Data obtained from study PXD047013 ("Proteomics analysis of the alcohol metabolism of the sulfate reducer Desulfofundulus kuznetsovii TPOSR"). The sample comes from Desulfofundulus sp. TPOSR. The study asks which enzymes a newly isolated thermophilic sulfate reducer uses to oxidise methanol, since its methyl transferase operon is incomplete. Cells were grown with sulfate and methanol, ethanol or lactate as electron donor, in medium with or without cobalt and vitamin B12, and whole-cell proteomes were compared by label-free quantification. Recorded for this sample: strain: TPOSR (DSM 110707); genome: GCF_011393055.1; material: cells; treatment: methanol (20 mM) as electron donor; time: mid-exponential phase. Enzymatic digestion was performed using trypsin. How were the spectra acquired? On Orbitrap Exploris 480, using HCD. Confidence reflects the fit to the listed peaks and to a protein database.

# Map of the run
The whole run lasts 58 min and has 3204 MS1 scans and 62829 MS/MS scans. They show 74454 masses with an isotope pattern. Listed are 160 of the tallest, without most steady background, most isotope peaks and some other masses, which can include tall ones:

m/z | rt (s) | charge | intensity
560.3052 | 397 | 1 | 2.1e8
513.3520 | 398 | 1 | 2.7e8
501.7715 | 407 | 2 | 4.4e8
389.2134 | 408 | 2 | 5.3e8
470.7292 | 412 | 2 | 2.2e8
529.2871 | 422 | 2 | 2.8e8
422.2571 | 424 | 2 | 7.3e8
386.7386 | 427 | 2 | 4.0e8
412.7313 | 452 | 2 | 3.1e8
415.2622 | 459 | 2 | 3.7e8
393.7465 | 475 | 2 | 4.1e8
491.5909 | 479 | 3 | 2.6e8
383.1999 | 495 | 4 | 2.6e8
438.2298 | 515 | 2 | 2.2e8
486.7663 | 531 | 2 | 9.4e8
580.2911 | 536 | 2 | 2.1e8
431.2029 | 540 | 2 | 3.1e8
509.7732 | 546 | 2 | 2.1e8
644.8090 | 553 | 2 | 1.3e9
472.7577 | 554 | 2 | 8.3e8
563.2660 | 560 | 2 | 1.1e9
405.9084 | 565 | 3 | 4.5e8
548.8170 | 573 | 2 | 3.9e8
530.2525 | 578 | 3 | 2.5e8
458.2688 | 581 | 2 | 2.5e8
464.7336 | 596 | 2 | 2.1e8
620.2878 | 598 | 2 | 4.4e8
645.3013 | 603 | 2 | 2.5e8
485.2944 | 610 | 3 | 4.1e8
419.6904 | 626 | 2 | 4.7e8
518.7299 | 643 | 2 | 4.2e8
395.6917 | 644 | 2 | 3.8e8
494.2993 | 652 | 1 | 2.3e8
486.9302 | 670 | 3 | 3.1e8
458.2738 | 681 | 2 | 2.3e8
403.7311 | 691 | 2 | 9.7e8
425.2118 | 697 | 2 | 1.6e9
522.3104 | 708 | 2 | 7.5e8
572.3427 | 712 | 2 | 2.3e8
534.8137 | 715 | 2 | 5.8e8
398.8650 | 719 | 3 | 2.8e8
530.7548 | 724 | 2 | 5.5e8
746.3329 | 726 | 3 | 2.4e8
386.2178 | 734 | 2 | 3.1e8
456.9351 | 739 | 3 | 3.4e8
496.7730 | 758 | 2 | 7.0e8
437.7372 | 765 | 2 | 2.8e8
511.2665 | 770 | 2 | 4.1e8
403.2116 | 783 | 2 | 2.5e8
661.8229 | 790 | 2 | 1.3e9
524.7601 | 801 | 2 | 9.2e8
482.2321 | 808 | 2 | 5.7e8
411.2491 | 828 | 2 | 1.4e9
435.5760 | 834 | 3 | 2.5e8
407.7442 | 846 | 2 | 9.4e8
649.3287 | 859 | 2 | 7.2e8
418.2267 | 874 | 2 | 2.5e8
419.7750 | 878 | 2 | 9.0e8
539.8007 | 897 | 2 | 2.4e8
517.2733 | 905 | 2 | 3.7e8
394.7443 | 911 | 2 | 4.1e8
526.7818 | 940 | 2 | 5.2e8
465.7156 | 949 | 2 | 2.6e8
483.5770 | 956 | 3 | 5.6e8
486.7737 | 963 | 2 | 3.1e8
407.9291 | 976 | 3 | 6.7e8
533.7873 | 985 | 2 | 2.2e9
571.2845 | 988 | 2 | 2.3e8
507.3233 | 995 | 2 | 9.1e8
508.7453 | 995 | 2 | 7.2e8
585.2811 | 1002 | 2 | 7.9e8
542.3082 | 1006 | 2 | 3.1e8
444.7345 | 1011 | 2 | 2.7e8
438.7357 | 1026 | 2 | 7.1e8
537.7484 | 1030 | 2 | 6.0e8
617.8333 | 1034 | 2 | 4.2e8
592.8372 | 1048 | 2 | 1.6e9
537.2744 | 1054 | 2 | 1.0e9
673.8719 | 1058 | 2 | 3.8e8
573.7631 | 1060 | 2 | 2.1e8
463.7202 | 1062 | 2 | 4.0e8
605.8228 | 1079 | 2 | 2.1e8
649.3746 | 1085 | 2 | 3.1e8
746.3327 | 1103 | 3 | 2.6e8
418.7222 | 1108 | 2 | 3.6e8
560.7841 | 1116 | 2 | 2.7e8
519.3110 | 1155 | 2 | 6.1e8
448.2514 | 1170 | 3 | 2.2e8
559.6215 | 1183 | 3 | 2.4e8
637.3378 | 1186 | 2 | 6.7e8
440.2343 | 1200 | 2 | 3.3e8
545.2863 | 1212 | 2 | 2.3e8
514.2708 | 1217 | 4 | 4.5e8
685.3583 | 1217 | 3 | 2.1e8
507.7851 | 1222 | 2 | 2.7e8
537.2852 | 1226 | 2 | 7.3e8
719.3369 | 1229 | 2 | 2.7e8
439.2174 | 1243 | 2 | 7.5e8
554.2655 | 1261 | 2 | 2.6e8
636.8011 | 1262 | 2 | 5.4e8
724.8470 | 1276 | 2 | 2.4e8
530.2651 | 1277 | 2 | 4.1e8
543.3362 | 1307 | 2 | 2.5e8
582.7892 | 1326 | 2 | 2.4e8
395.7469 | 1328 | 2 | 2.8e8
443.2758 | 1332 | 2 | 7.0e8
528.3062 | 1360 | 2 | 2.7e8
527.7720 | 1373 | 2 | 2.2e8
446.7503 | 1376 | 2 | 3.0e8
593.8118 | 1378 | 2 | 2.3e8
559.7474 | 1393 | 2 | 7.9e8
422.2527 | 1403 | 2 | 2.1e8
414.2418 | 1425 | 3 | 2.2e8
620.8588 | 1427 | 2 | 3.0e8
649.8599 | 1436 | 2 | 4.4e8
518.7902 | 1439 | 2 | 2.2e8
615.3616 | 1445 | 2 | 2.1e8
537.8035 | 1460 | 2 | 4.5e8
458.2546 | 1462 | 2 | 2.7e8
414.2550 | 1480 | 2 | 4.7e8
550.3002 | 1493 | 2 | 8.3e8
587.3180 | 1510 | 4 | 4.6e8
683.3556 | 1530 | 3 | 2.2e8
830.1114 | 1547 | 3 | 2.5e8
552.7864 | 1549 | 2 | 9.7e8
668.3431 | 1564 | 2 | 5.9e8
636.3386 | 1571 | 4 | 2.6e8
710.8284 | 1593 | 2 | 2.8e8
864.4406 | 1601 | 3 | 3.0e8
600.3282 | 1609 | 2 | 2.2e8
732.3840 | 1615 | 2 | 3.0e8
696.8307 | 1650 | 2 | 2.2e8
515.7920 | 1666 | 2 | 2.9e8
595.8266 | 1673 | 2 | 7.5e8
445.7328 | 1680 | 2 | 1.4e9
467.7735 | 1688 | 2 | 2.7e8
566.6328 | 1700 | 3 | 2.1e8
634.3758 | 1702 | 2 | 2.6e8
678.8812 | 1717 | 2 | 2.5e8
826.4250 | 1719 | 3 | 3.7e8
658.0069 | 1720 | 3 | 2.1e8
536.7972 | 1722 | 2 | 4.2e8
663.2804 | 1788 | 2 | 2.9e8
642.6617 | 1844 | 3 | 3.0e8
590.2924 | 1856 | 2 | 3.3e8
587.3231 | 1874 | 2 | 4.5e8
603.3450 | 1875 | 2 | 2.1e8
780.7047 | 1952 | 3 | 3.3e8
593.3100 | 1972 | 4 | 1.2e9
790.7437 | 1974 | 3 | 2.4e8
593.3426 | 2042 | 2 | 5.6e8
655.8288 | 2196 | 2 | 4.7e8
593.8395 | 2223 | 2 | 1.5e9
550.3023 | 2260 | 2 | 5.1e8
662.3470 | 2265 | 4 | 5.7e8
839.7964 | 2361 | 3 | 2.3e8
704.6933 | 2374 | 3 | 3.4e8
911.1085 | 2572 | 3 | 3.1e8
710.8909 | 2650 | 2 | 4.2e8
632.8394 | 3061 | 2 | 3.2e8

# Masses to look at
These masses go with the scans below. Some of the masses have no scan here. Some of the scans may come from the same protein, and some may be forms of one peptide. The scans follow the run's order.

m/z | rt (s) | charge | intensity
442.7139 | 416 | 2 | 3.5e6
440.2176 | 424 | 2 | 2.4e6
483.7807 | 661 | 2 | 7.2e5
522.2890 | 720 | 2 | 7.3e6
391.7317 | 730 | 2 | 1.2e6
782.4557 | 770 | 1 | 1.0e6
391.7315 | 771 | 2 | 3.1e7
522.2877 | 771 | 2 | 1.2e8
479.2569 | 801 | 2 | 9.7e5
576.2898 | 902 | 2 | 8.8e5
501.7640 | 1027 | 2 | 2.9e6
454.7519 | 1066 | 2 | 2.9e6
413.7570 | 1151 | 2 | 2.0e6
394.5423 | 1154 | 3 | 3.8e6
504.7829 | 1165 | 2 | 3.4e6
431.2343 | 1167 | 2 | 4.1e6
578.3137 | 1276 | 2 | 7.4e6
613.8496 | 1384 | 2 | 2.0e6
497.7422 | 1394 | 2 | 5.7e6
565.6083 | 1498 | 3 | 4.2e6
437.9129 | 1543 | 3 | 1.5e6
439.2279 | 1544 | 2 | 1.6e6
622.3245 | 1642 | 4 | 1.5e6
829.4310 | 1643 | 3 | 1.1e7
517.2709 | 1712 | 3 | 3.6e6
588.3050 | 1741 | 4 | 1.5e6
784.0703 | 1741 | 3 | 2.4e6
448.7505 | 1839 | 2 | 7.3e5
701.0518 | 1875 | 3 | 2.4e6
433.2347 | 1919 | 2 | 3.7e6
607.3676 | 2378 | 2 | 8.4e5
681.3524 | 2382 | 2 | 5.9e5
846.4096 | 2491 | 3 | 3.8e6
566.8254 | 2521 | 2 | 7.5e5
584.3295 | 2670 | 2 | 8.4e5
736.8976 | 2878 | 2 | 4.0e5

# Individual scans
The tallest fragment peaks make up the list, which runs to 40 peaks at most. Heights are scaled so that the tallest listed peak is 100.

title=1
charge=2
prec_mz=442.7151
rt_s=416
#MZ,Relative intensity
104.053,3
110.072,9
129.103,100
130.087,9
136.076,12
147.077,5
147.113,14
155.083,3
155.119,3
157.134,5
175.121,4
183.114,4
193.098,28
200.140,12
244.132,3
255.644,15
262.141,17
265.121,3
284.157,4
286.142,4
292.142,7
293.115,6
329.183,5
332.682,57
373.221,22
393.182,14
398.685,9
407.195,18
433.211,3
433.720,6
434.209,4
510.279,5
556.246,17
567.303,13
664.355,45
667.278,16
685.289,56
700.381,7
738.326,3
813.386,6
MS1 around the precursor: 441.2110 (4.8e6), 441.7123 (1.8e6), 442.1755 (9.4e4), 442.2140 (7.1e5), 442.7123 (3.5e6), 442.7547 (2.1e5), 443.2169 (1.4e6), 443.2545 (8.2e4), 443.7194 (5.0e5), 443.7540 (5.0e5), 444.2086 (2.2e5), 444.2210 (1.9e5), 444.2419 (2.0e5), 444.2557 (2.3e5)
Interpreted peaks: y1 +K at 147.11 | y2 +D at 262.14 | y3 +M at 393.18 | y4 +Y at 556.25 | y5 +E at 685.29 | y6 +K at 813.39 | y6^2 at 407.20 | b2 +AK at 200.14 | b3 +E at 329.18 | y1-18 at 129.10 | y1-17 at 130.09 | y2-18 at 244.13 | y5-18 at 667.28 | y6-17^2 at 398.69 | b2-17 at 183.11 | imm(M) at 104.05 | imm(Y) at 136.08
Top hit: AKEYMDK, 0.99

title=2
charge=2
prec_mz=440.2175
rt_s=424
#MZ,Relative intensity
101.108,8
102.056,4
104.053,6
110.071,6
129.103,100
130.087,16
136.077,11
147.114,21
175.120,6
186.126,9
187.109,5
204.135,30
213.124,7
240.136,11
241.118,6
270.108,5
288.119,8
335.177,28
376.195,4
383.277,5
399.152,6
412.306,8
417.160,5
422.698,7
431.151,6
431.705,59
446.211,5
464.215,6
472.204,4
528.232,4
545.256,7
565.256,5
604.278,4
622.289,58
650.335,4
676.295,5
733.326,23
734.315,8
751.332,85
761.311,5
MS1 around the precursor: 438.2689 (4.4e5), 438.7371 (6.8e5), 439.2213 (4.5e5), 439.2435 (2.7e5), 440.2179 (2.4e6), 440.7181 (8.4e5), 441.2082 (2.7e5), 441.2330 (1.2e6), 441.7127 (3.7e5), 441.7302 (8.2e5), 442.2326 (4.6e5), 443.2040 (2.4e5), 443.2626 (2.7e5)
Interpreted peaks: y1 +K at 147.11 | y2 +G at 204.14 | y3 +M at 335.18 | y4 +E at 464.22 | y5 +T at 565.26 | y6 +G at 622.29 | y7 +E at 751.33 | b5 at 545.26 | b6 +M at 676.30 | b7 +G at 733.33 | y1-18 at 129.10 | y1-17 at 130.09 | y2-18 at 186.13 | y2-17 at 187.11 | y4-18 at 446.21 | y6-18 at 604.28 | y7-17 at 734.32 | b2-18 at 240.14 | b2-17 at 241.12 | b5-17 at 528.23 | a1 at 101.11 | prec-17^2 at 431.71 | EGT-18 internal at 270.11 | EGT internal at 288.12 | EGTE internal at 417.16 | imm(E) at 102.06 | imm(M) at 104.05
Top hit: KEGTEMGK, 0.99

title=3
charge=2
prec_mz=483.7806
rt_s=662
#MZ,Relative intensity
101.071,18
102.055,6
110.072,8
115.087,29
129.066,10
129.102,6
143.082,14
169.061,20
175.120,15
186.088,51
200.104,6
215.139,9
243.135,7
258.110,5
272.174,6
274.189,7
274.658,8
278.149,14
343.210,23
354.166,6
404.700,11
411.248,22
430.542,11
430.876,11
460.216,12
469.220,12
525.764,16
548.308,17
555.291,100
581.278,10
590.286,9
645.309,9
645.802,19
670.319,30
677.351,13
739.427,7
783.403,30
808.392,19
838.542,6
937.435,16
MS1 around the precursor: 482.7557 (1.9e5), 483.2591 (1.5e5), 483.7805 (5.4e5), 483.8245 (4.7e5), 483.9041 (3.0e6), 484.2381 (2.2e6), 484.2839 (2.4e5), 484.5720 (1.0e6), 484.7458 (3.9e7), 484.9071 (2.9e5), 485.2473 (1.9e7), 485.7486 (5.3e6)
Interpreted peaks: y1 +R at 175.12 | y3 +VH at 411.25 | y6 +NTI at 739.43 | b2 +GA at 129.07 | a2 at 101.07 | imm(H) at 110.07
Top hit: GAVNTIVHR, 0.50; else anything else, 0.50

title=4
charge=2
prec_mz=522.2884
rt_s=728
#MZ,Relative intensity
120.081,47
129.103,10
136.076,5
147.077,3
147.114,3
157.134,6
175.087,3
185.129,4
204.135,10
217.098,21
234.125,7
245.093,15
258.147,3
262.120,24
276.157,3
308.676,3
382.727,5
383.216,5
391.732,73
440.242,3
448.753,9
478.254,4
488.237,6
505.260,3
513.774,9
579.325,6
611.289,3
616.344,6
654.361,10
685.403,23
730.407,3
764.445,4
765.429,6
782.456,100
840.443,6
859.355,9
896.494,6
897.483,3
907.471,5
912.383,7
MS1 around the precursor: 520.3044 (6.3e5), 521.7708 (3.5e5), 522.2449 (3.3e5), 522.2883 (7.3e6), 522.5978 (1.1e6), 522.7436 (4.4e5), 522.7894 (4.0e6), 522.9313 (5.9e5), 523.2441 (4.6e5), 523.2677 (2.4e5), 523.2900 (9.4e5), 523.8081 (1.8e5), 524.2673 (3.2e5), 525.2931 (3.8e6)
Interpreted peaks: y1 +K at 147.11 | y2 +G at 204.14 | y6 at 685.40 | y7 +P at 782.46 | y7^2 at 391.73 | y8 +N at 896.49 | y8^2 at 448.75 | b2 +FN at 262.12 | b7 at 840.44 | y1-18 at 129.10 | y7-18 at 764.45 | y7-17 at 765.43 | y7-18^2 at 382.73 | y7-17^2 at 383.22 | y8-17^2 at 440.24 | b2-17 at 245.09 | a2 at 234.13 | prec-17^2 at 513.77 | PPRVE internal at 579.33 | imm(F) at 120.08
Top hit: FNPPRVEGK, 0.99

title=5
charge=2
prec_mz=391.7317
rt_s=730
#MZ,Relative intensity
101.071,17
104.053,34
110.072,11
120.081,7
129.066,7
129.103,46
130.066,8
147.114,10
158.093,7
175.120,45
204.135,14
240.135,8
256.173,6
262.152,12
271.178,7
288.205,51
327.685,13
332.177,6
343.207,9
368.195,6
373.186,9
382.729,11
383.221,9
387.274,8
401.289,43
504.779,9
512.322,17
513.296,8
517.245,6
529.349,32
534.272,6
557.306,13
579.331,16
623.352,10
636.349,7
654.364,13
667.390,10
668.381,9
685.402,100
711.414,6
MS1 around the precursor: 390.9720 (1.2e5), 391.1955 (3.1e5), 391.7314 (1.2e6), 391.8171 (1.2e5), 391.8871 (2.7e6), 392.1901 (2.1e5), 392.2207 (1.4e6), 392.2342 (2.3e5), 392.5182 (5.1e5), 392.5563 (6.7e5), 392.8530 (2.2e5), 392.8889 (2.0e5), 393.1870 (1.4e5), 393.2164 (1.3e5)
Relative to scan 4, the neutral mass is about 261.11 Da lighter. Recurring here: that scan's y1, y2 and y6. Shifted by that mass: that scan's b7 to 579.33 (b5 here).
Interpreted peaks: y1 +K at 147.11 | y2 +G at 204.14 | y6 at 685.40 | y6^2 at 343.21 | b5 at 579.33 | b6 +G at 636.35 | y1-18 at 129.10 | y6-18 at 667.39 | y6-17 at 668.38 | prec-18^2 at 382.73 | prec-17^2 at 383.22
Top hit: PPRVEGK, 0.75; else anything else, 0.25

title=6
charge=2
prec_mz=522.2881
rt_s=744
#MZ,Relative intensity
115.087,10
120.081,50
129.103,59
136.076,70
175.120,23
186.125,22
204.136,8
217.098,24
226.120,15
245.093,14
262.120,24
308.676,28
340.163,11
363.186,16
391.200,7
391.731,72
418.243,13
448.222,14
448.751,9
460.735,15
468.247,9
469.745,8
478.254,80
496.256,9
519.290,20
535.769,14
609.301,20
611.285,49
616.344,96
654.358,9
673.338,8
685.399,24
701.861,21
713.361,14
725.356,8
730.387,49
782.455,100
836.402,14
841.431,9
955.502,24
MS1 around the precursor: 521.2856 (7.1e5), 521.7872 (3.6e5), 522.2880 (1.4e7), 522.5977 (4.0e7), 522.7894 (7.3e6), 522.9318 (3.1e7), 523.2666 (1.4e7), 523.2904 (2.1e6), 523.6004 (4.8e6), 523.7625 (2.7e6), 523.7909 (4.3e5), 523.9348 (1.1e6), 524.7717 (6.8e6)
The same precursor as scan 4 and at about the same time. The peaks in common include scan 4's b2, y2, y6, y7, y7^2 and y8^2.
Interpreted peaks: y2 +GK at 204.14 | y6 at 685.40 | y7 +P at 782.46 | y7^2 at 391.73 | y8^2 +N at 448.75 | b2 +FN at 262.12 | y1-18 at 129.10 | y2-18 at 186.13 | b2-17 at 245.09 | imm(F) at 120.08
Top hit: FNPPRVEGK, 0.98

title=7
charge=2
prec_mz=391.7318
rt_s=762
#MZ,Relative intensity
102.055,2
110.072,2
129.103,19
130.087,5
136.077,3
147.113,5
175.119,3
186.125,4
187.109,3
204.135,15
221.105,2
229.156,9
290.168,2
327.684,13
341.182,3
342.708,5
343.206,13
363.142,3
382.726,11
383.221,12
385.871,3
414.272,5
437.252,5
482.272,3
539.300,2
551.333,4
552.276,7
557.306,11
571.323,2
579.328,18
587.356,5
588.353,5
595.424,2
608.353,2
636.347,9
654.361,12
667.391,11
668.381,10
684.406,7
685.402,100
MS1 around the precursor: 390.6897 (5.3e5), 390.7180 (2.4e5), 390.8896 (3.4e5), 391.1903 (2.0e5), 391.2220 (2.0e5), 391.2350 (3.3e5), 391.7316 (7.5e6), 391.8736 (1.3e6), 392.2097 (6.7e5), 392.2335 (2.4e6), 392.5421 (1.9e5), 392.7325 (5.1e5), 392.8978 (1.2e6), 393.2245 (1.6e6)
Against scan 4, the neutral mass is about 261.11 Da lighter. Recurring here: scan 4's y1, y2 and y6. Shifted by that mass: scan 4's b7 to 579.33 (b5 here).
Interpreted peaks: y1 +K at 147.11 | y2 +G at 204.14 | y5 +RVE at 588.35 | y6 +P at 685.40 | y6^2 at 343.21 | b5 at 579.33 | b5^2 at 290.17 | b6 +G at 636.35 | y1-18 at 129.10 | y1-17 at 130.09 | y2-18 at 186.13 | y2-17 at 187.11 | y5-17 at 571.32 | y6-18 at 667.39 | y6-17 at 668.38 | a5 at 551.33 | a6 at 608.35 | prec-18^2 at 382.73 | prec-17^2 at 383.22 | PRVE internal at 482.27 | PRVEG internal at 539.30 | imm(E) at 102.06
Top hit: PPRVEGK, 0.95

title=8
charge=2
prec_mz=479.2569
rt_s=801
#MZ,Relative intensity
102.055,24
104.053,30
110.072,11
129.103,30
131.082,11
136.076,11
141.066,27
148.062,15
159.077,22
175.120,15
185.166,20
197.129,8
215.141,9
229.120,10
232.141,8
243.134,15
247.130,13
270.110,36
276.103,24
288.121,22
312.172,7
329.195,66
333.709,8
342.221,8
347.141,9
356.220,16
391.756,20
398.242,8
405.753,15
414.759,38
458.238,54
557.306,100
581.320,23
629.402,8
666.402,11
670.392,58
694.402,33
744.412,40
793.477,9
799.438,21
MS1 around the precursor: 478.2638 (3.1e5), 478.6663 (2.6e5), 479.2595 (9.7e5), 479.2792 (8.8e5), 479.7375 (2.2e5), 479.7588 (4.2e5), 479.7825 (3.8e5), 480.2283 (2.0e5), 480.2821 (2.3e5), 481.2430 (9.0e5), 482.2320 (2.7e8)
Interpreted peaks: y1 +R at 175.12 | y2 +G at 232.14 | y3 +P at 329.20 | y4 +E at 458.24 | y5 +V at 557.31 | y6 +L at 670.39 | y7 +E at 799.44 | b2 +GT at 159.08 | b3 +E at 288.12 | y3-17 at 312.17 | b2-18 at 141.07 | b3-18 at 270.11 | a2 at 131.08 | EL-28 internal at 215.14 | VE internal at 229.12 | EL internal at 243.13 | imm(E) at 102.06
Top hit: GTELVEPGR, 0.99

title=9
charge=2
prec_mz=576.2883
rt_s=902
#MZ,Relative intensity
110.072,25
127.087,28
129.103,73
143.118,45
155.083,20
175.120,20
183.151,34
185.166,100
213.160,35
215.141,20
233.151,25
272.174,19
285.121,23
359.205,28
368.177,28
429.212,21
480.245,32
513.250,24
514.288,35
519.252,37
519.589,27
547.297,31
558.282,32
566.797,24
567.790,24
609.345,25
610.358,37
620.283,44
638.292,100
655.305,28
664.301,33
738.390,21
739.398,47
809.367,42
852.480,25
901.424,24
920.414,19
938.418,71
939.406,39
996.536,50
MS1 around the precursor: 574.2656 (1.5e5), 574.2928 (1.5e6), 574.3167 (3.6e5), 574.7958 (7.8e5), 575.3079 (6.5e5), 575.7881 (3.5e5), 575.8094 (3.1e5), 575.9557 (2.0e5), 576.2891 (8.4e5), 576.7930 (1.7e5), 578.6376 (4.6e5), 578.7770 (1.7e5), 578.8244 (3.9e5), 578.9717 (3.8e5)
Interpreted peaks: y7 at 809.37 | y8 +E at 938.42 | b2 +VL at 213.16 | y1-18 at 129.10 | y8-18 at 920.41 | a2 at 185.17
Top hit: VLETEAMTEK as its M+1 isotope, 0.45; else anything else, 0.55

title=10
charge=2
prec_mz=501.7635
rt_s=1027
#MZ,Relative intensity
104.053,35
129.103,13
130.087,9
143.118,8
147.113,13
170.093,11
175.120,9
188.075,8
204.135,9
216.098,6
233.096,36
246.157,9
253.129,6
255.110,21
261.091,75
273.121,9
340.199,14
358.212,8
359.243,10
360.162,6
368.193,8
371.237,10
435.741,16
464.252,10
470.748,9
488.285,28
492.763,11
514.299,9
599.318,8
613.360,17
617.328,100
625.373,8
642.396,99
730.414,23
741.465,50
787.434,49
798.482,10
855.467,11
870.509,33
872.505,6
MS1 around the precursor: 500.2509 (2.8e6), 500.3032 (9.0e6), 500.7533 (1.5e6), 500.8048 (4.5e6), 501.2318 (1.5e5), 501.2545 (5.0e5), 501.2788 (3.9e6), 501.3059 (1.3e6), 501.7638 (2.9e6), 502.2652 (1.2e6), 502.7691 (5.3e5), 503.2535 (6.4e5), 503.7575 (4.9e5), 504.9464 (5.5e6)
Interpreted peaks: y1 +R at 175.12 | y2 +A at 246.16 | y3 +I at 359.24 | y4 +E at 488.29 | y5 +E at 617.33 | y6 +I at 730.41 | y7 +G at 787.43 | b3 +GGT at 216.10 | b4 +G at 273.12 | y5-18 at 599.32 | y8-18^2 at 435.74 | y9-18^2 at 464.25 | b4-18 at 255.11 | b5-18 at 368.19 | prec-18^2 at 492.76
Top hit: GGTGIEEIAR, 0.90

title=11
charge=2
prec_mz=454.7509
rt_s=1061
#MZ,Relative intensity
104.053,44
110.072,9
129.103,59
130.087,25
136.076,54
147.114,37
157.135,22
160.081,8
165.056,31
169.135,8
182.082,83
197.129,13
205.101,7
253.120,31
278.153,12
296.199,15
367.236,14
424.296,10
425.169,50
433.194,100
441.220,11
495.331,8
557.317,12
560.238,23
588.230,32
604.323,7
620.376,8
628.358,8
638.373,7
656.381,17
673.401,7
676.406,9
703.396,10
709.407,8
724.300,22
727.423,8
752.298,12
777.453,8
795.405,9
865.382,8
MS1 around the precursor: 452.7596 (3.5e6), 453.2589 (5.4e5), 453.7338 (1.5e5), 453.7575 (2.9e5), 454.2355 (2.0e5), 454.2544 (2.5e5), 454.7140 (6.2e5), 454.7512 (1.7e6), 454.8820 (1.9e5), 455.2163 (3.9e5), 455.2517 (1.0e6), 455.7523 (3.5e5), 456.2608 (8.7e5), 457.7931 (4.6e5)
Interpreted peaks: y1 +Y at 182.08 | y2 +A at 253.12 | y6 at 676.41 | y7 +T at 777.45 | b5 at 557.32 | b6 +V at 656.38 | b7 +A at 727.42 | b4-17 at 441.22 | b6-18 at 638.37 | b7-18 at 709.41 | a2 at 205.10 | PVV internal at 296.20 | PVVA internal at 367.24 | KPVV internal at 424.30 | imm(M) at 104.05 | imm(Y) at 136.08
Top hit: MTKPVVAY, 0.99

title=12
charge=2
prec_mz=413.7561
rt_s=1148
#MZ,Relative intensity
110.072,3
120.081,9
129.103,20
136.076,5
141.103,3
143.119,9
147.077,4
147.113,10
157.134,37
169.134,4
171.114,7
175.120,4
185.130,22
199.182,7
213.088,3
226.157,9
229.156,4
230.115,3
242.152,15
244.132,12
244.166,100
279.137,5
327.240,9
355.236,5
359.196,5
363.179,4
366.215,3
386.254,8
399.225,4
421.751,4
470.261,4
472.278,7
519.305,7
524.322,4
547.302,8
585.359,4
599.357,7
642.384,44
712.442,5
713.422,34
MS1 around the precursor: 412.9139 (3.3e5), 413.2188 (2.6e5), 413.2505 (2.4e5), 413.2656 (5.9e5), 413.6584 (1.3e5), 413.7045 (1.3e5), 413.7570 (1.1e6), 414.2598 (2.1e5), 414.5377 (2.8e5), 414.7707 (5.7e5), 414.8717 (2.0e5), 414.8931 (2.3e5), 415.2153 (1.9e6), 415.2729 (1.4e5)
Interpreted peaks: y1 +K at 147.11 | y2 +P at 244.17 | y3 +D at 359.20 | y4 +I at 472.28 | y5 +I at 585.36 | y6 +G at 642.38 | y7 +A at 713.42 | b2 +LA at 185.13 | b3 +G at 242.15 | b4 +I at 355.24 | y1-18 at 129.10 | y2-18 at 226.16 | a2 at 157.13 | a4 at 327.24 | GI-28 internal at 143.12 | GI internal at 171.11 | DP internal at 213.09 | GIID internal at 399.23
Top hit: LAGIIDPK, 0.99

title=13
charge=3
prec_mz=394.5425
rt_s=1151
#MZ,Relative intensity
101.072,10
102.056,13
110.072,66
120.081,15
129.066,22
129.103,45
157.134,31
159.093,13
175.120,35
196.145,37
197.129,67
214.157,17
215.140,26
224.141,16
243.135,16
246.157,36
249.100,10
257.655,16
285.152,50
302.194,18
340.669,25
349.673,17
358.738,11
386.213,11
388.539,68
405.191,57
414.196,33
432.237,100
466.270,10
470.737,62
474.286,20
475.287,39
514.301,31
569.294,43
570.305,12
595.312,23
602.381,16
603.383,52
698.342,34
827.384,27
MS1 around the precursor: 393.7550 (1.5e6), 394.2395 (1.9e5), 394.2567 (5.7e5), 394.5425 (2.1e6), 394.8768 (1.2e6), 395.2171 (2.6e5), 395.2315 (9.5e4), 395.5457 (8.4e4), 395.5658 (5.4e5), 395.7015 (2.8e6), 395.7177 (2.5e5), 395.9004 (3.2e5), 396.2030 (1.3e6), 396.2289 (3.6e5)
Interpreted peaks: y1 +R at 175.12 | y2 +A at 246.16 | y3 +W at 432.24 | y4 +H at 569.29 | y4^2 at 285.15 | y5 +E at 698.34 | y5^2 at 349.67 | y6 +E at 827.38 | y6^2 at 414.20 | y7^2 +L at 470.74 | y5-18^2 at 340.67 | y6-18^2 at 405.19 | b2-18 at 224.14 | b4-18 at 466.27 | b5-18 at 595.31 | a1 at 101.07 | a2 at 214.16 | prec-18^3 at 388.54 | LE-28 internal at 215.14 | LE internal at 243.14 | imm(E) at 102.06 | imm(H) at 110.07 | imm(W) at 159.09
Top hit: QILEEHWAR, 0.99

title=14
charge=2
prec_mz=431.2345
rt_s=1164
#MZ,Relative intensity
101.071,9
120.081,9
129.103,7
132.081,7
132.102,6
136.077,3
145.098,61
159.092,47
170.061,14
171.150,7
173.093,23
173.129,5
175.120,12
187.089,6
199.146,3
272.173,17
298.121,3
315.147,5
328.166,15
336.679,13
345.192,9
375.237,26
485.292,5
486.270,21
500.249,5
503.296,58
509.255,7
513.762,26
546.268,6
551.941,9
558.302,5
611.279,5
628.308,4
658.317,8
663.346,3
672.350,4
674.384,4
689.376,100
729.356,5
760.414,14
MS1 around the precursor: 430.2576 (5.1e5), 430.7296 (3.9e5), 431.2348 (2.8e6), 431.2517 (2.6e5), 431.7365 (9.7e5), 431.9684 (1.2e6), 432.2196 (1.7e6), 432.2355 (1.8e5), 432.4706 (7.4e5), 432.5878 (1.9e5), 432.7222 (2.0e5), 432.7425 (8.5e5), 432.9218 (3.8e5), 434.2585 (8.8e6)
Interpreted peaks: y1 +R at 175.12 | y3 +SL at 375.24 | y4 +Q at 503.30 | y5 +W at 689.38 | y5^2 at 345.19 | y6 +A at 760.41 | b2 +TA at 173.09 | y4-17 at 486.27 | y5-17 at 672.35 | y5-17^2 at 336.68 | a2 at 145.10 | WQ internal at 315.15 | imm(Q) at 101.07 | imm(W) at 159.09
Top hit: TAWQSLR, 0.99

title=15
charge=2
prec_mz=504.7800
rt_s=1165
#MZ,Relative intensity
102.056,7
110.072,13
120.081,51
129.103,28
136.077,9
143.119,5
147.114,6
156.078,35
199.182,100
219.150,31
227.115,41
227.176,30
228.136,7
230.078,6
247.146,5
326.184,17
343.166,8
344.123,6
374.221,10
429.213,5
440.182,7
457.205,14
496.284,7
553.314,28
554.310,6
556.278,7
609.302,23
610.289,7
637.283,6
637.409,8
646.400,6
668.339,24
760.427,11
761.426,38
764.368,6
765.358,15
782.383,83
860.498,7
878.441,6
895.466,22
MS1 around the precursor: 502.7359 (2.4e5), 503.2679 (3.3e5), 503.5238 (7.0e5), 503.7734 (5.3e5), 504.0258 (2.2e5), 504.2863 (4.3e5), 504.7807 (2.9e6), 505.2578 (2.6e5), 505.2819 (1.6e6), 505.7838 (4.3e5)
Interpreted peaks: y1 +H at 156.08 | y2 +A at 227.12 | y3 +V at 326.18 | y6 +GGL at 553.31 | y7 +D at 668.34 | y8 +N at 782.38 | y9 +L at 895.47 | b2 +IL at 227.18 | y8-18 at 764.37 | y8-17 at 765.36 | y9-17 at 878.44 | a2 at 199.18 | LN internal at 228.14 | ND internal at 230.08 | LND internal at 343.17 | NDGG internal at 344.12 | imm(H) at 110.07
Top hit: ILNDGGLVAH, 0.99

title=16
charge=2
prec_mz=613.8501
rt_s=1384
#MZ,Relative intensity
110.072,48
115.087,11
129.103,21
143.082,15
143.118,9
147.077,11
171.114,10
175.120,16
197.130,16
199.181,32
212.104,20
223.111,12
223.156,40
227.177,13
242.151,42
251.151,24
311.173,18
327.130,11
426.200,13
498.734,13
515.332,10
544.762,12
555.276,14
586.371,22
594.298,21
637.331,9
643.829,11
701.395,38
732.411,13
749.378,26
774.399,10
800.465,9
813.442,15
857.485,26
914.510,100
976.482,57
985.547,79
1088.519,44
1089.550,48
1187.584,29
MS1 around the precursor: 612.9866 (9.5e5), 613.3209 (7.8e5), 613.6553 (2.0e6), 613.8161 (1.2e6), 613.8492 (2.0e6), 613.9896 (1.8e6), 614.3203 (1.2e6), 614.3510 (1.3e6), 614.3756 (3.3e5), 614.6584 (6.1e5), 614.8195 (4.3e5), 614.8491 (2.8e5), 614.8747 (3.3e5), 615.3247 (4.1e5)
Interpreted peaks: y1 +R at 175.12 | y5 at 515.33 | y6 +A at 586.37 | y7 +D at 701.40 | y8 +V at 800.47 | y9 +G at 857.49 | y10 +G at 914.51 | y11 +A at 985.55 | b2 +AA at 143.08 | b3 +V at 242.15 | a2 at 115.09
Top hit: AAVAGGVDAGLGIR, 0.99

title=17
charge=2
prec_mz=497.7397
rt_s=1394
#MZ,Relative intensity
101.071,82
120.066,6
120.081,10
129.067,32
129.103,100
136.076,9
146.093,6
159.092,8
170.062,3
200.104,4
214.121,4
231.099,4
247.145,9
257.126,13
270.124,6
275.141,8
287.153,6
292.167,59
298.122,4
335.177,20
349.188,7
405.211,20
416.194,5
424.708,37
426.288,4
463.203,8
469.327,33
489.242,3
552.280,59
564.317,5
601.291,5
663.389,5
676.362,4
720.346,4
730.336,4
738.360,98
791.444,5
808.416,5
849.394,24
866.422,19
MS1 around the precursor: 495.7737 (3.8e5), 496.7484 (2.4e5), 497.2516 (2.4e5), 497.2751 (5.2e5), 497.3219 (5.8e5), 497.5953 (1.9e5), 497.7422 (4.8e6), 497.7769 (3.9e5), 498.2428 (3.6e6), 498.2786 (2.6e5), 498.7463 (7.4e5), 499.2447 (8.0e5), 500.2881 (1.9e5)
Interpreted peaks: y1 +T at 120.07 | y3 +RE at 405.21 | y4 +F at 552.28 | y5 +W at 738.36 | y6 +Q at 866.42 | b2 +GA at 129.07 | b3 +Q at 257.13 | y2-18 at 231.10 | y5-18 at 720.35 | y6-17 at 849.39 | y6-18^2 at 424.71 | a2 at 101.07 | AQ internal at 200.10 | imm(F) at 120.08 | imm(W) at 159.09
Top hit: GAQWFRET, 0.90

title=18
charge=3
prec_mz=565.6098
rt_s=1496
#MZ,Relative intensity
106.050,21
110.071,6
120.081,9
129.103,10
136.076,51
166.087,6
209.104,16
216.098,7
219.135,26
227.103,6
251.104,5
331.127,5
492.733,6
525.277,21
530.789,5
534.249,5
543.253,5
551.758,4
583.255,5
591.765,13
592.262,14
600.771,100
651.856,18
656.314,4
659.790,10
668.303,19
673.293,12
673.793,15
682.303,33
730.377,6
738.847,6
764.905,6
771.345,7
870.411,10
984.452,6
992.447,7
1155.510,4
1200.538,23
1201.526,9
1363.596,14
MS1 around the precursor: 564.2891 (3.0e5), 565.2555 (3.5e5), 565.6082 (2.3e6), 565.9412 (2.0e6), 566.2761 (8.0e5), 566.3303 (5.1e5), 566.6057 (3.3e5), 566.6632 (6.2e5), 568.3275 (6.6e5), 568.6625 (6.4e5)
Interpreted peaks: y1 +S at 106.05 | y2 +I at 219.14 | b2 +AH at 209.10 | b6 at 656.31 | b7 +D at 771.35 | b8 +V at 870.41 | b9 +N at 984.45 | b9^2 at 492.73 | b10^2 +T at 543.25 | b11 +D at 1200.54 | b11^2 at 600.77 | b12 +Y at 1363.60 | b12^2 at 682.30 | b13^2 +I at 738.85 | b10-18^2 at 534.25 | b11-18^2 at 591.77 | b11-17^2 at 592.26 | b12-18^2 at 673.29 | b12-17^2 at 673.79 | NT internal at 216.10 | NTD internal at 331.13 | imm(H) at 110.07 | imm(F) at 120.08 | imm(Y) at 136.08
Top hit: AHKFGDDVNTDYIIS, 0.99

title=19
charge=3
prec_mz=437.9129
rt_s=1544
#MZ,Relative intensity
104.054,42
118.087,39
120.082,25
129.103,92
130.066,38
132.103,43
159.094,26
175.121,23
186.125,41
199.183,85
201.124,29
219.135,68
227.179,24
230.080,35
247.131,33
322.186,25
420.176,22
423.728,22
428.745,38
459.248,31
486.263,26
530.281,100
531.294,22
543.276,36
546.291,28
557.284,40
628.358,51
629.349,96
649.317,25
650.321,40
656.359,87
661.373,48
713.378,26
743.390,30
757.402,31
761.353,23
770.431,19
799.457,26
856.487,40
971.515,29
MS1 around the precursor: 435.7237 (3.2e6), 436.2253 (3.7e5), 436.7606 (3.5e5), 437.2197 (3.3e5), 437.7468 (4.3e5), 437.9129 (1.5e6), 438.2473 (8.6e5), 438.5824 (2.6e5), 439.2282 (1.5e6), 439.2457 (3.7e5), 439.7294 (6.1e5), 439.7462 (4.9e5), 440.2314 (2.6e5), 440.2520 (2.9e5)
Relative to scan 15, the neutral mass is about 303.17 Da heavier. Shared peaks include that scan's b2. Shifted by that mass: scan 15's y1 to 459.25 (y3 here), y2 to 530.28 (y4 here), y3 to 629.35 (y5 here), y6 to 856.49 (y8 here), y7 to 971.52 (y9 here).
Interpreted peaks: y1 +R at 175.12 | y2 +F at 322.19 | y3 +H at 459.25 | y4 +A at 530.28 | y5 +V at 629.35 | y7 +GL at 799.46 | y8 +G at 856.49 | y8^2 at 428.75 | y9 +D at 971.52 | y9^2 at 486.26 | y10^2 +N at 543.28 | b2 +IL at 227.18 | a2 at 199.18 | DGG internal at 230.08 | imm(F) at 120.08
Top hit: ILNDGGLVAHFR, 0.99

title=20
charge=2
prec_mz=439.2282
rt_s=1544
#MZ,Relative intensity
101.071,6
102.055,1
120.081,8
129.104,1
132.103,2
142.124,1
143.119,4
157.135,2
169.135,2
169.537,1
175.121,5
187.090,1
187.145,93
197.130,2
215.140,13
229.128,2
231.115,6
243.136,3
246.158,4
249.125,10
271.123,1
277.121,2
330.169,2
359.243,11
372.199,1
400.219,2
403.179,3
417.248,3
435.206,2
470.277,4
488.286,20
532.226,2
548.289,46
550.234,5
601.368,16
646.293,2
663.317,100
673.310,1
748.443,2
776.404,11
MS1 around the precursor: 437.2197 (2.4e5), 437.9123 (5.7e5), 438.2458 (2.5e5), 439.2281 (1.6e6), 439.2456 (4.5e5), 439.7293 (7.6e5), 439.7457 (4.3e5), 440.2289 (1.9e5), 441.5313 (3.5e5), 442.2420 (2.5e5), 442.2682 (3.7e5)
Interpreted peaks: y1 +L at 132.10 | y3 +RE at 417.25 | y4 +M at 548.29 | y5 +D at 663.32 | y6 +L at 776.40 | b2 +TL at 215.14 | b3 +D at 330.17 | y2-18 at 243.14 | y3-17 at 400.22 | y5-17 at 646.29 | b2-18 at 197.13 | a2 at 187.15 | DMR internal at 403.18 | DMRE internal at 532.23 | imm(E) at 102.06
Top hit: TLDMREL, 0.99

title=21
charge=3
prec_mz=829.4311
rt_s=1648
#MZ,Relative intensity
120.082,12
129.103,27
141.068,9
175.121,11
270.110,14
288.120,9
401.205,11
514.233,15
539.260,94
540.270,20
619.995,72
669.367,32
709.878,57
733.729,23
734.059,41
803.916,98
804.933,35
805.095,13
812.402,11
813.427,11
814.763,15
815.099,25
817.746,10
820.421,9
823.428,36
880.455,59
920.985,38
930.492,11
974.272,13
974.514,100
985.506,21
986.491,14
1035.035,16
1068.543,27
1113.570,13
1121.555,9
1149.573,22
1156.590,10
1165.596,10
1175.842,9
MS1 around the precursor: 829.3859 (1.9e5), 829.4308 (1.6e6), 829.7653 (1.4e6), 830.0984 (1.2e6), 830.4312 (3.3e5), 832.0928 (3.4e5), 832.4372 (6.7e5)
Interpreted peaks: y1 +R at 175.12 | y4 +YNS at 539.26 | y7 +IID at 880.46 | y10 +PGD at 1149.57 | y12^2 +LR at 709.88 | y19^3 at 733.73 | b3 +GTE at 288.12 | b4 +L at 401.21 | b10 at 1068.54 | b12^2 +LR at 669.37 | b15^2 +PGD at 803.92 | b18^2 +IID at 974.51 | b21^2 +YNS at 1156.59 | y16-17^2 at 920.99 | y17-17^2 at 985.51 | y18-17^2 at 1035.04 | b2-18 at 141.07 | b3-18 at 270.11 | prec-18^3 at 823.43 | y19^3 iso1 at 734.06
Top hit: GTELVEPGRELRPGDIIDYNSR, 0.90

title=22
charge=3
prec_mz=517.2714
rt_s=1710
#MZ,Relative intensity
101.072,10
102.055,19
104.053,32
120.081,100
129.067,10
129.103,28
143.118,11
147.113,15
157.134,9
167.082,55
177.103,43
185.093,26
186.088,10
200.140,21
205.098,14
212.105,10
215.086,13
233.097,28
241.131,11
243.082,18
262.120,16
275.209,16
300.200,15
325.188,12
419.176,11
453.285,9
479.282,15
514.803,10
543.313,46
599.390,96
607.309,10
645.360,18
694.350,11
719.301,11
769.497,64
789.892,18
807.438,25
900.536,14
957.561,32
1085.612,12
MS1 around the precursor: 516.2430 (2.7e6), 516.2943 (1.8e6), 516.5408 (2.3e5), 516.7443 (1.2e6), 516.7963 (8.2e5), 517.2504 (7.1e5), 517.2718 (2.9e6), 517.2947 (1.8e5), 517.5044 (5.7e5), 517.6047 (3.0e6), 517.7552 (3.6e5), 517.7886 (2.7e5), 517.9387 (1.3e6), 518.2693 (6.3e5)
Interpreted peaks: y1 +K at 147.11 | y2 +K at 275.21 | y5 +PNI at 599.39 | y5^2 at 300.20 | y7 +GL at 769.50 | y8 +M at 900.54 | y9 +G at 957.56 | y9^2 at 479.28 | y10^2 +A at 514.80 | y11 +G at 1085.61 | y11^2 at 543.31 | y13^2 +GF at 645.36 | y1-18 at 129.10 | b2-18 at 243.08 | a1 at 102.06 | a2 at 233.10 | GA-28 internal at 101.07 | GA internal at 129.07 | GF-28 internal at 177.10 | GAG internal at 186.09 | GF internal at 205.10 | PN internal at 212.11 | GFG internal at 262.12 | LPN internal at 325.19 | PNIK internal at 453.29 | imm(M) at 104.05 | imm(F) at 120.08
Top hit: EMGFGAGMGLPNIKK, 0.99

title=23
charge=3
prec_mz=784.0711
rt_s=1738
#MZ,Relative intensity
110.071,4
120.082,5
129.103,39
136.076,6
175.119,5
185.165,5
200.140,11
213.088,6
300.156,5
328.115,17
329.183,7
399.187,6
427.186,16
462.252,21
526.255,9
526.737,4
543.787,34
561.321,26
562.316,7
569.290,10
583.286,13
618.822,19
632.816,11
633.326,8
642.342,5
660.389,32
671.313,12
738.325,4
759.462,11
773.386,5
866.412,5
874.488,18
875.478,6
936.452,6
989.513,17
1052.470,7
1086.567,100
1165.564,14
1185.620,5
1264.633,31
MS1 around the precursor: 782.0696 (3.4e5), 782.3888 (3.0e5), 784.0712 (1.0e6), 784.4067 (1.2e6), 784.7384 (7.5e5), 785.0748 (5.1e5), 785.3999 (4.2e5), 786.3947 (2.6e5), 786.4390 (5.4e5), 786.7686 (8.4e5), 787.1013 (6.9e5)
Interpreted peaks: y1 +R at 175.12 | y4 +GMV at 462.25 | y5 +V at 561.32 | y6 +V at 660.39 | y7 +V at 759.46 | y8 +D at 874.49 | y9 +D at 989.51 | y10 +P at 1086.57 | y10^2 at 543.79 | b2 +AK at 200.14 | b3 +E at 329.18 | b6 +YMD at 738.33 | b7 +K at 866.41 | b9 +GE at 1052.47 | b9^2 at 526.74 | b10 +L at 1165.56 | b10^2 at 583.29 | b11 +V at 1264.63 | b11^2 at 632.82 | PD internal at 213.09 | GEL internal at 300.16 | PDD internal at 328.12 | VPDD internal at 427.19 | PDDVV internal at 526.26 | imm(Y) at 136.08
Top hit: AKEYMDKGELVPDDVVVGMVR, 0.99

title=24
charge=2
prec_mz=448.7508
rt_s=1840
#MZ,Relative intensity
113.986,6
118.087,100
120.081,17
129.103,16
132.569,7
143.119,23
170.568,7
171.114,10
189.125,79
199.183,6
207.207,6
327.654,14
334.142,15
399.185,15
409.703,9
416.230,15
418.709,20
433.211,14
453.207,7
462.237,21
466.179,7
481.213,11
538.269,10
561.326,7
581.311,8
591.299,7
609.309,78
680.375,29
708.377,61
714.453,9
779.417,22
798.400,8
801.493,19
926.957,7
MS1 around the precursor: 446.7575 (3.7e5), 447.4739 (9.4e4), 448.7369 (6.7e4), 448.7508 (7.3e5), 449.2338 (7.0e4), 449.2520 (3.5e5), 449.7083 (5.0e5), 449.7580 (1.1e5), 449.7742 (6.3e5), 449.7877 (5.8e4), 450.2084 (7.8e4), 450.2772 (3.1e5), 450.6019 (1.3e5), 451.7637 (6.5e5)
Interpreted peaks: y1 +V at 118.09 | y2 +A at 189.13 | b4 at 462.24 | b5 +F at 609.31 | b6 +V at 708.38 | b7 +A at 779.42 | y2-18 at 171.11 | b5-18 at 591.30 | a5 at 581.31 | FAD internal at 334.14 | ADFV internal at 433.21 | FADF internal at 481.21 | imm(F) at 120.08
Top hit: KFADFVAV, 0.98

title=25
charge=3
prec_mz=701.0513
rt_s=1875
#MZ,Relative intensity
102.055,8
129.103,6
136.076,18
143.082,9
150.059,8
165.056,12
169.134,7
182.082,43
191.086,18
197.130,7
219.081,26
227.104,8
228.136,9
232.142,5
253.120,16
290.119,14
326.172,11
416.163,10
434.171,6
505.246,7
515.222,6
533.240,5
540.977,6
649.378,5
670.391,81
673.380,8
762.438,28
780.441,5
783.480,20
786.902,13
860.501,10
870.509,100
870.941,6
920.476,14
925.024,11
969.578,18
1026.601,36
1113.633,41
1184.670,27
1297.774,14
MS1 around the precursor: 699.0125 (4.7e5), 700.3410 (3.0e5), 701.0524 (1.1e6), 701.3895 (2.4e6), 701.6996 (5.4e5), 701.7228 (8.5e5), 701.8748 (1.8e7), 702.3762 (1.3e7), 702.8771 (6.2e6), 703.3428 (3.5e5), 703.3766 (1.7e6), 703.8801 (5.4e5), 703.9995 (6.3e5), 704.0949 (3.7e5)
Interpreted peaks: y1 +Y at 182.08 | y2 +A at 253.12 | b2 +VQ at 228.14 | b7 at 780.44 | b11 at 1297.77 | b13^2 +PE at 762.44 | b15^2 +PV at 860.50 | b16^2 +E at 925.02 | EPV internal at 326.17 | imm(E) at 102.06 | imm(Y) at 136.08
Top hit: VQEGRPIKYLLPEPVEAY, 0.90

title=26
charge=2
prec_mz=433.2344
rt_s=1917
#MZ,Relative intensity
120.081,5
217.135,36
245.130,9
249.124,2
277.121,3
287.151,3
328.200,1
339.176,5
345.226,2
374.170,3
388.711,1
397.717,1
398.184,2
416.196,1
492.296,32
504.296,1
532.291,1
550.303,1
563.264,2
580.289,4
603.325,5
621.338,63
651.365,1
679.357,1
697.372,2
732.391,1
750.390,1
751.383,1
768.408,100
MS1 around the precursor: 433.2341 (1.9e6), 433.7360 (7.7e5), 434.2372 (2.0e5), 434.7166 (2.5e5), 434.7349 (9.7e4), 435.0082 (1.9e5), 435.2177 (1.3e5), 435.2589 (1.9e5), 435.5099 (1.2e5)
Interpreted peaks: y3 +IGR at 345.23 | y4 +F at 492.30 | y5 +E at 621.34 | b2 +LM at 245.13 | y3-17 at 328.20 | y5-18 at 603.33 | a2 at 217.14 | EF-28 internal at 249.12 | EF internal at 277.12 | imm(F) at 120.08
Top hit: LMEFIGR, 0.90

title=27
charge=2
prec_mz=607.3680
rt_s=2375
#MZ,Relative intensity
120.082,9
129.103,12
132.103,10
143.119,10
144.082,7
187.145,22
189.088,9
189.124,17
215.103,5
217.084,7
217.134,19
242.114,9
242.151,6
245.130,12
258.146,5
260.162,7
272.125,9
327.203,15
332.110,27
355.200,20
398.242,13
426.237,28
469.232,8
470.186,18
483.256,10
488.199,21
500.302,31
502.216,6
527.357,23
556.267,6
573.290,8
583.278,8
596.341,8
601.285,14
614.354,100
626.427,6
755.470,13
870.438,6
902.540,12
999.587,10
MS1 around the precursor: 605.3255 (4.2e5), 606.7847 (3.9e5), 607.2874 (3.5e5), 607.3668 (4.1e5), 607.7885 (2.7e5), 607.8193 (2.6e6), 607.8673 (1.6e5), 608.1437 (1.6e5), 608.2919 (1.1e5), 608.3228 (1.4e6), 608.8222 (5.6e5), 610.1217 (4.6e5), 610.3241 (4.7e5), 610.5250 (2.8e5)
Interpreted peaks: y5 at 527.36 | y6 +V at 626.43 | y7 +E at 755.47 | y8 +F at 902.54 | y9 +P at 999.59 | y9^2 at 500.30 | y1-18 at 129.10 | a2 at 187.15 | imm(F) at 120.08
Top hit: TLPFEVPGLIK, 0.99

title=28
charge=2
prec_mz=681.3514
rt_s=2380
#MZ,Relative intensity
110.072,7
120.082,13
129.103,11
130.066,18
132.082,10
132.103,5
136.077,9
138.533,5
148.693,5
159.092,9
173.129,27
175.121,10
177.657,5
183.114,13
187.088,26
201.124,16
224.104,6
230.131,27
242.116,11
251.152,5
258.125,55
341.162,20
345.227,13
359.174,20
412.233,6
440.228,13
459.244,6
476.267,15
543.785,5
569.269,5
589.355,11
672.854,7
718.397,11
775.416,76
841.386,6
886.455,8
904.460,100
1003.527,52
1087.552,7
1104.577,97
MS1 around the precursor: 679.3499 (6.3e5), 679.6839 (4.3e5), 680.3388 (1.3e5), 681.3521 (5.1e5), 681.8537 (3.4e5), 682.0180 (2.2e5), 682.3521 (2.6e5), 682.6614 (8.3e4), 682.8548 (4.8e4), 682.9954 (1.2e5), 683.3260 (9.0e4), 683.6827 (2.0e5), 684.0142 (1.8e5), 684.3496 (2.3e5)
Interpreted peaks: y1 +R at 175.12 | y3 +GL at 345.23 | y4 +M at 476.27 | y5 +I at 589.36 | y6 +E at 718.40 | y7 +G at 775.42 | y8 +E at 904.46 | y9 +V at 1003.53 | y10 +T at 1104.58 | b2 +AW at 258.13 | b3 +T at 359.17 | y4-17 at 459.24 | y8-18 at 886.46 | y10-17 at 1087.55 | y10-18^2 at 543.79 | b3-18 at 341.16 | b4-18 at 440.23 | b5-18 at 569.27 | a2 at 230.13 | TV-28 internal at 173.13 | TV-18 internal at 183.11 | TV internal at 201.12 | imm(W) at 159.09
Top hit: AWTVEGEIMGLR, 0.99

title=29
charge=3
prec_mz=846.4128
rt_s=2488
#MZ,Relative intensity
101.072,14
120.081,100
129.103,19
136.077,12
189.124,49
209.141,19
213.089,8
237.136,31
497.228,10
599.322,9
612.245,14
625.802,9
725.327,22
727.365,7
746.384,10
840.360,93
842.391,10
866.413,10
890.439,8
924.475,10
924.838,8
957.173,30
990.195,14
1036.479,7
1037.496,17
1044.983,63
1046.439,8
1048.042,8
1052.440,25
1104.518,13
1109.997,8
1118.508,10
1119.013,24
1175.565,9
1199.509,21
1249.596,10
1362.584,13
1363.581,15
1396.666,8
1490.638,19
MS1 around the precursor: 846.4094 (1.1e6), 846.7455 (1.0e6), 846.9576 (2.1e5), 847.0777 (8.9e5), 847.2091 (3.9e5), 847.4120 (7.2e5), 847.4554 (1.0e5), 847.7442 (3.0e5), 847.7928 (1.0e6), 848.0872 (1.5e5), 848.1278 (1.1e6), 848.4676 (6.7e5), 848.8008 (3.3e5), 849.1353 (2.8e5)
Interpreted peaks: y2 +VA at 189.12 | b2 +HV at 237.14 | b4 +ME at 497.23 | b5 +D at 612.25 | b6 +L at 725.33 | b7 +D at 840.36 | b9 +PD at 1052.44 | b10 +F at 1199.51 | b11 +Y at 1362.58 | b12 +Q at 1490.64 | b14^2 +KI at 866.41 | b18^2 at 1044.98 | b19^2 +F at 1118.51 | b18-17^2 at 1036.48 | b19-17^2 at 1110.00 | a2 at 209.14 | DP internal at 213.09 | imm(Q) at 101.07 | imm(F) at 120.08 | imm(Y) at 136.08 | b19^2 iso1 at 1119.01 | b11 iso1 at 1363.58
Top hit: HVMEDLDPDFYQKINAGDFIVA, 0.99

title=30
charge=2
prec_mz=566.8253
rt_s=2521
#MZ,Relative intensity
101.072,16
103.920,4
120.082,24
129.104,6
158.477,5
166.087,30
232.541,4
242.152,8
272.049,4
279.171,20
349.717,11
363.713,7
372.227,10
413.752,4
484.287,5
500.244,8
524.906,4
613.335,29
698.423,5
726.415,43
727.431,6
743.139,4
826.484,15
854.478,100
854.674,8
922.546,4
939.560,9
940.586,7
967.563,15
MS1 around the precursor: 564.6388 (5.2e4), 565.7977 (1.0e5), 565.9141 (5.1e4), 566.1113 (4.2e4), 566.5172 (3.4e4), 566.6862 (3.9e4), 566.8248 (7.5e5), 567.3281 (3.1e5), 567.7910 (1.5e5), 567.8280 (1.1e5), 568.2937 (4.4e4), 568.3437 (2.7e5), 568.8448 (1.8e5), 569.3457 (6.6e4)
Interpreted peaks: y1 +F at 166.09 | y2 +L at 279.17 | b4 at 500.24 | b5 +I at 613.34 | b6 +L at 726.42 | b6^2 at 363.71 | b7 +Q at 854.48 | b8 +L at 967.56 | b8^2 at 484.29 | a6 at 698.42 | a7 at 826.48 | LQ internal at 242.15 | imm(Q) at 101.07 | imm(F) at 120.08
Top hit: VERDILQLF, 0.99

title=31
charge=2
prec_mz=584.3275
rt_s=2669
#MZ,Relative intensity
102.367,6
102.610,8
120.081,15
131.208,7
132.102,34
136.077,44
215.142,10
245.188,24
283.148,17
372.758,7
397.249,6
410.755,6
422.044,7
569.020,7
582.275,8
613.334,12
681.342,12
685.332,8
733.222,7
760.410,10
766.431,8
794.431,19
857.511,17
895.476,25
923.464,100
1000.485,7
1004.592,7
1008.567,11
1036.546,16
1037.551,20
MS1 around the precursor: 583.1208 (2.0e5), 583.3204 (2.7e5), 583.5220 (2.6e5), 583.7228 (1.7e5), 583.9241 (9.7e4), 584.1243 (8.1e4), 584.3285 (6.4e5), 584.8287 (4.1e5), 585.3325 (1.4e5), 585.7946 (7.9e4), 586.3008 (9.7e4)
Interpreted peaks: y1 +L at 132.10 | y2 +L at 245.19 | y7 at 857.51 | y8 +F at 1004.59 | b4 at 582.28 | b5 +V at 681.34 | b6 +L at 794.43 | b7 +E at 923.46 | b8 +L at 1036.55 | a2 at 283.15 | a6 at 766.43 | a7 at 895.48 | imm(F) at 120.08 | imm(Y) at 136.08 | b8 iso1 at 1037.55
Top hit: YFDRVLELL, 0.99

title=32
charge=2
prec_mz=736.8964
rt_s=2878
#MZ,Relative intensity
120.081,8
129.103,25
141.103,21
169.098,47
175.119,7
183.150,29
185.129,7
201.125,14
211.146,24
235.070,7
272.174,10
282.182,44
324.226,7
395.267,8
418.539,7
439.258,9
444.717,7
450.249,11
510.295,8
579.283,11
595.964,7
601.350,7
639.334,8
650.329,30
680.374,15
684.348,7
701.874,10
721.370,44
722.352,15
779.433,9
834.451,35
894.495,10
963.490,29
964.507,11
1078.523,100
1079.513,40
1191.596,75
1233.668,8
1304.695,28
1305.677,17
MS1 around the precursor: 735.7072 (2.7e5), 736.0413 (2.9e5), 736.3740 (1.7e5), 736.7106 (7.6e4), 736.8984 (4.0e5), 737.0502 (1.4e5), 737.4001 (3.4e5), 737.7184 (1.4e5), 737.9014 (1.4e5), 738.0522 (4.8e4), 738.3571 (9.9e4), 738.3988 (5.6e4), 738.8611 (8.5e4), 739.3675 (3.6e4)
Interpreted peaks: y1 +R at 175.12 | y4 +FAG at 450.25 | y5 +E at 579.28 | y6 +A at 650.33 | y7 +A at 721.37 | y8 +L at 834.45 | y9 +E at 963.49 | y10 +D at 1078.52 | y11 +I at 1191.60 | y12 +I at 1304.70 | b2 +AP at 169.10 | b3 +I at 282.18 | b4 +I at 395.27 | b5 +D at 510.30 | b6 +E at 639.33 | b9 +LAA at 894.50 | a2 at 141.10 | PI-28 internal at 183.15 | LA internal at 185.13 | PI internal at 211.15 | PIID internal at 439.26 | imm(F) at 120.08
Top hit: APIIDELAAEFAGR, 0.99

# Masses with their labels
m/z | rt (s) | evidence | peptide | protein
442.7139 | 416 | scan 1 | AKEYMDK | adk
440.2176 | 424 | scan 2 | KEGTEMGK | adk
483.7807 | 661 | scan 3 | GAVNTIVHR (uncertain) | aroE, if the peptide is right
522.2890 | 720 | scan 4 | FNPPRVEGK | adk
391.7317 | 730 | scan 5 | PPRVEGK (uncertain) | adk, if the peptide is right
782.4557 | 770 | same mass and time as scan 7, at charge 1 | PPRVEGK | adk
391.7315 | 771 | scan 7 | PPRVEGK | adk
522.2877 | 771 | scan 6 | FNPPRVEGK | adk
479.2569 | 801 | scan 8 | GTELVEPGR | Molybdopterin molybdenumtransferase (A0A6N7ILB3)
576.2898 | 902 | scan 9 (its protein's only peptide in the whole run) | VLETEAMTEK as its M+1 isotope (only a guess) | Transcriptional regulator containing PAS, AAA-type ATPase, and DNA-binding Fis domains (A0A1M6AD35), if the peptide is right (rests on one peptide)
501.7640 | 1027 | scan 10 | GGTGIEEIAR | Succinyl-CoA synthetase subunit beta (A0A6N7ISM7)
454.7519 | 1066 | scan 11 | MTKPVVAY | sucD
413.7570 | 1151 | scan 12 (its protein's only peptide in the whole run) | LAGIIDPK | Aldehyde:ferredoxin oxidoreductase (A0A1M6G6R8) (rests on one peptide)
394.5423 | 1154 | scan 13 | QILEEHWAR | Precorrin-2 C20-methyltransferase (A0A1M6DKB7)
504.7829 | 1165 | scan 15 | ILNDGGLVAH | leuD
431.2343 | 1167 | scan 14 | TAWQSLR | NADH-quinone oxidoreductase subunit F (A0A1M6G3T9)
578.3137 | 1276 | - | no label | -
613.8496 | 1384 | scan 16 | AAVAGGVDAGLGIR | Molybdopterin molybdenumtransferase (A0A6N7ILB3)
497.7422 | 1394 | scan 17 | GAQWFRET | NADH-quinone oxidoreductase subunit F (A0A1M6G3T9)
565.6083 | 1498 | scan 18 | AHKFGDDVNTDYIIS | leuD
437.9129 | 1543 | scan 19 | ILNDGGLVAHFR | leuD
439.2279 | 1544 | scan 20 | TLDMREL | leuD
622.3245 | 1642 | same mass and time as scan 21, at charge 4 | GTELVEPGRELRPGDIIDYNSR | Molybdopterin molybdenumtransferase (A0A6N7ILB3)
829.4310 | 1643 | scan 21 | GTELVEPGRELRPGDIIDYNSR | Molybdopterin molybdenumtransferase (A0A6N7ILB3)
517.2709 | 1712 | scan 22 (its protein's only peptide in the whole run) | EMGFGAGMGLPNIKK | Anti-sigma regulatory factor (A0A6N7IR67) (rests on one peptide)
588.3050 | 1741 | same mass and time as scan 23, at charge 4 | AKEYMDKGELVPDDVVVGMVR | adk
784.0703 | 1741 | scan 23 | AKEYMDKGELVPDDVVVGMVR | adk
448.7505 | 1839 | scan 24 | KFADFVAV | Uncharacterized protein (A0A1M6B2R5)
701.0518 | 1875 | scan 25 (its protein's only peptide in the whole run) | VQEGRPIKYLLPEPVEAY | nadD (rests on one peptide)
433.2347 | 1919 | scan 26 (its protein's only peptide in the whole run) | LMEFIGR | Transcriptional regulator containing PAS, AAA-type ATPase, and DNA-binding Fis domains (A0A1M6AD35) (rests on one peptide)
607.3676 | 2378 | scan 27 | TLPFEVPGLIK | sucD
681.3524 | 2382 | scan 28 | AWTVEGEIMGLR | Anthranilate synthase, component II (A0A1M6HGC2)
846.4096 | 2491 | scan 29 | HVMEDLDPDFYQKINAGDFIVA | leuD
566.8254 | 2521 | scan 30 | VERDILQLF | Uncharacterized protein (A0A1M6B2R5)
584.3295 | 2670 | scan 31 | YFDRVLELL | Precorrin-2 C20-methyltransferase (A0A1M6DKB7)
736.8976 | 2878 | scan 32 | APIIDELAAEFAGR | Thioredoxin (A0A1M6ICE5)

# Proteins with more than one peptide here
- Scans 1, 2, 4, 6, 7 and 23: 5 peptides of Adenylate kinase (adk, A0A1M6DJV5, Desulfofundulus thermosubterraneus). These scans cover residues 40-47, 49-69 and 141-149 of its 213 residues. Scan 5 may belong here too.
- Scans 8, 16 and 21: 3 peptides of Molybdopterin molybdenumtransferase (GFC01_00415, A0A6N7ILB3, Desulfofundulus thermobenzoicus). These scans cover residues 191-212 and 567-580 of its 647 residues.
- Scans 11 and 27: 2 peptides of Succinate--CoA ligase [ADP-forming] subunit alpha (sucD, A0A1M6BJV2, Desulfofundulus thermosubterraneus). These scans cover residues 225-232 and 274-284 of its 288 residues.
- Scans 13 and 31: 2 peptides of Precorrin-2 C20-methyltransferase (SAMN02745219_00953, A0A1M6DKB7, Desulfofundulus thermosubterraneus). These scans cover residues 71-79 and 181-189 of its 236 residues.
- Scans 14 and 17: 2 peptides of NADH-quinone oxidoreductase subunit F (SAMN02745219_01617, A0A1M6G3T9, Desulfofundulus thermosubterraneus). These scans cover residues 20-26 and 359-366 of its 634 residues.
- Scans 15, 18, 19, 20 and 29: 5 peptides of 3-isopropylmalate dehydratase small subunit (leuD, A0A1M6IT39, Desulfofundulus thermosubterraneus). These scans cover residues 7-21, 28-34, 37-58 and 147-158 of its 166 residues.
- Scans 24 and 30: 2 peptides of Uncharacterized protein (SAMN02745219_00279, A0A1M6B2R5, Desulfofundulus thermosubterraneus). These scans cover residues 2-10 and 205-212 of its 223 residues.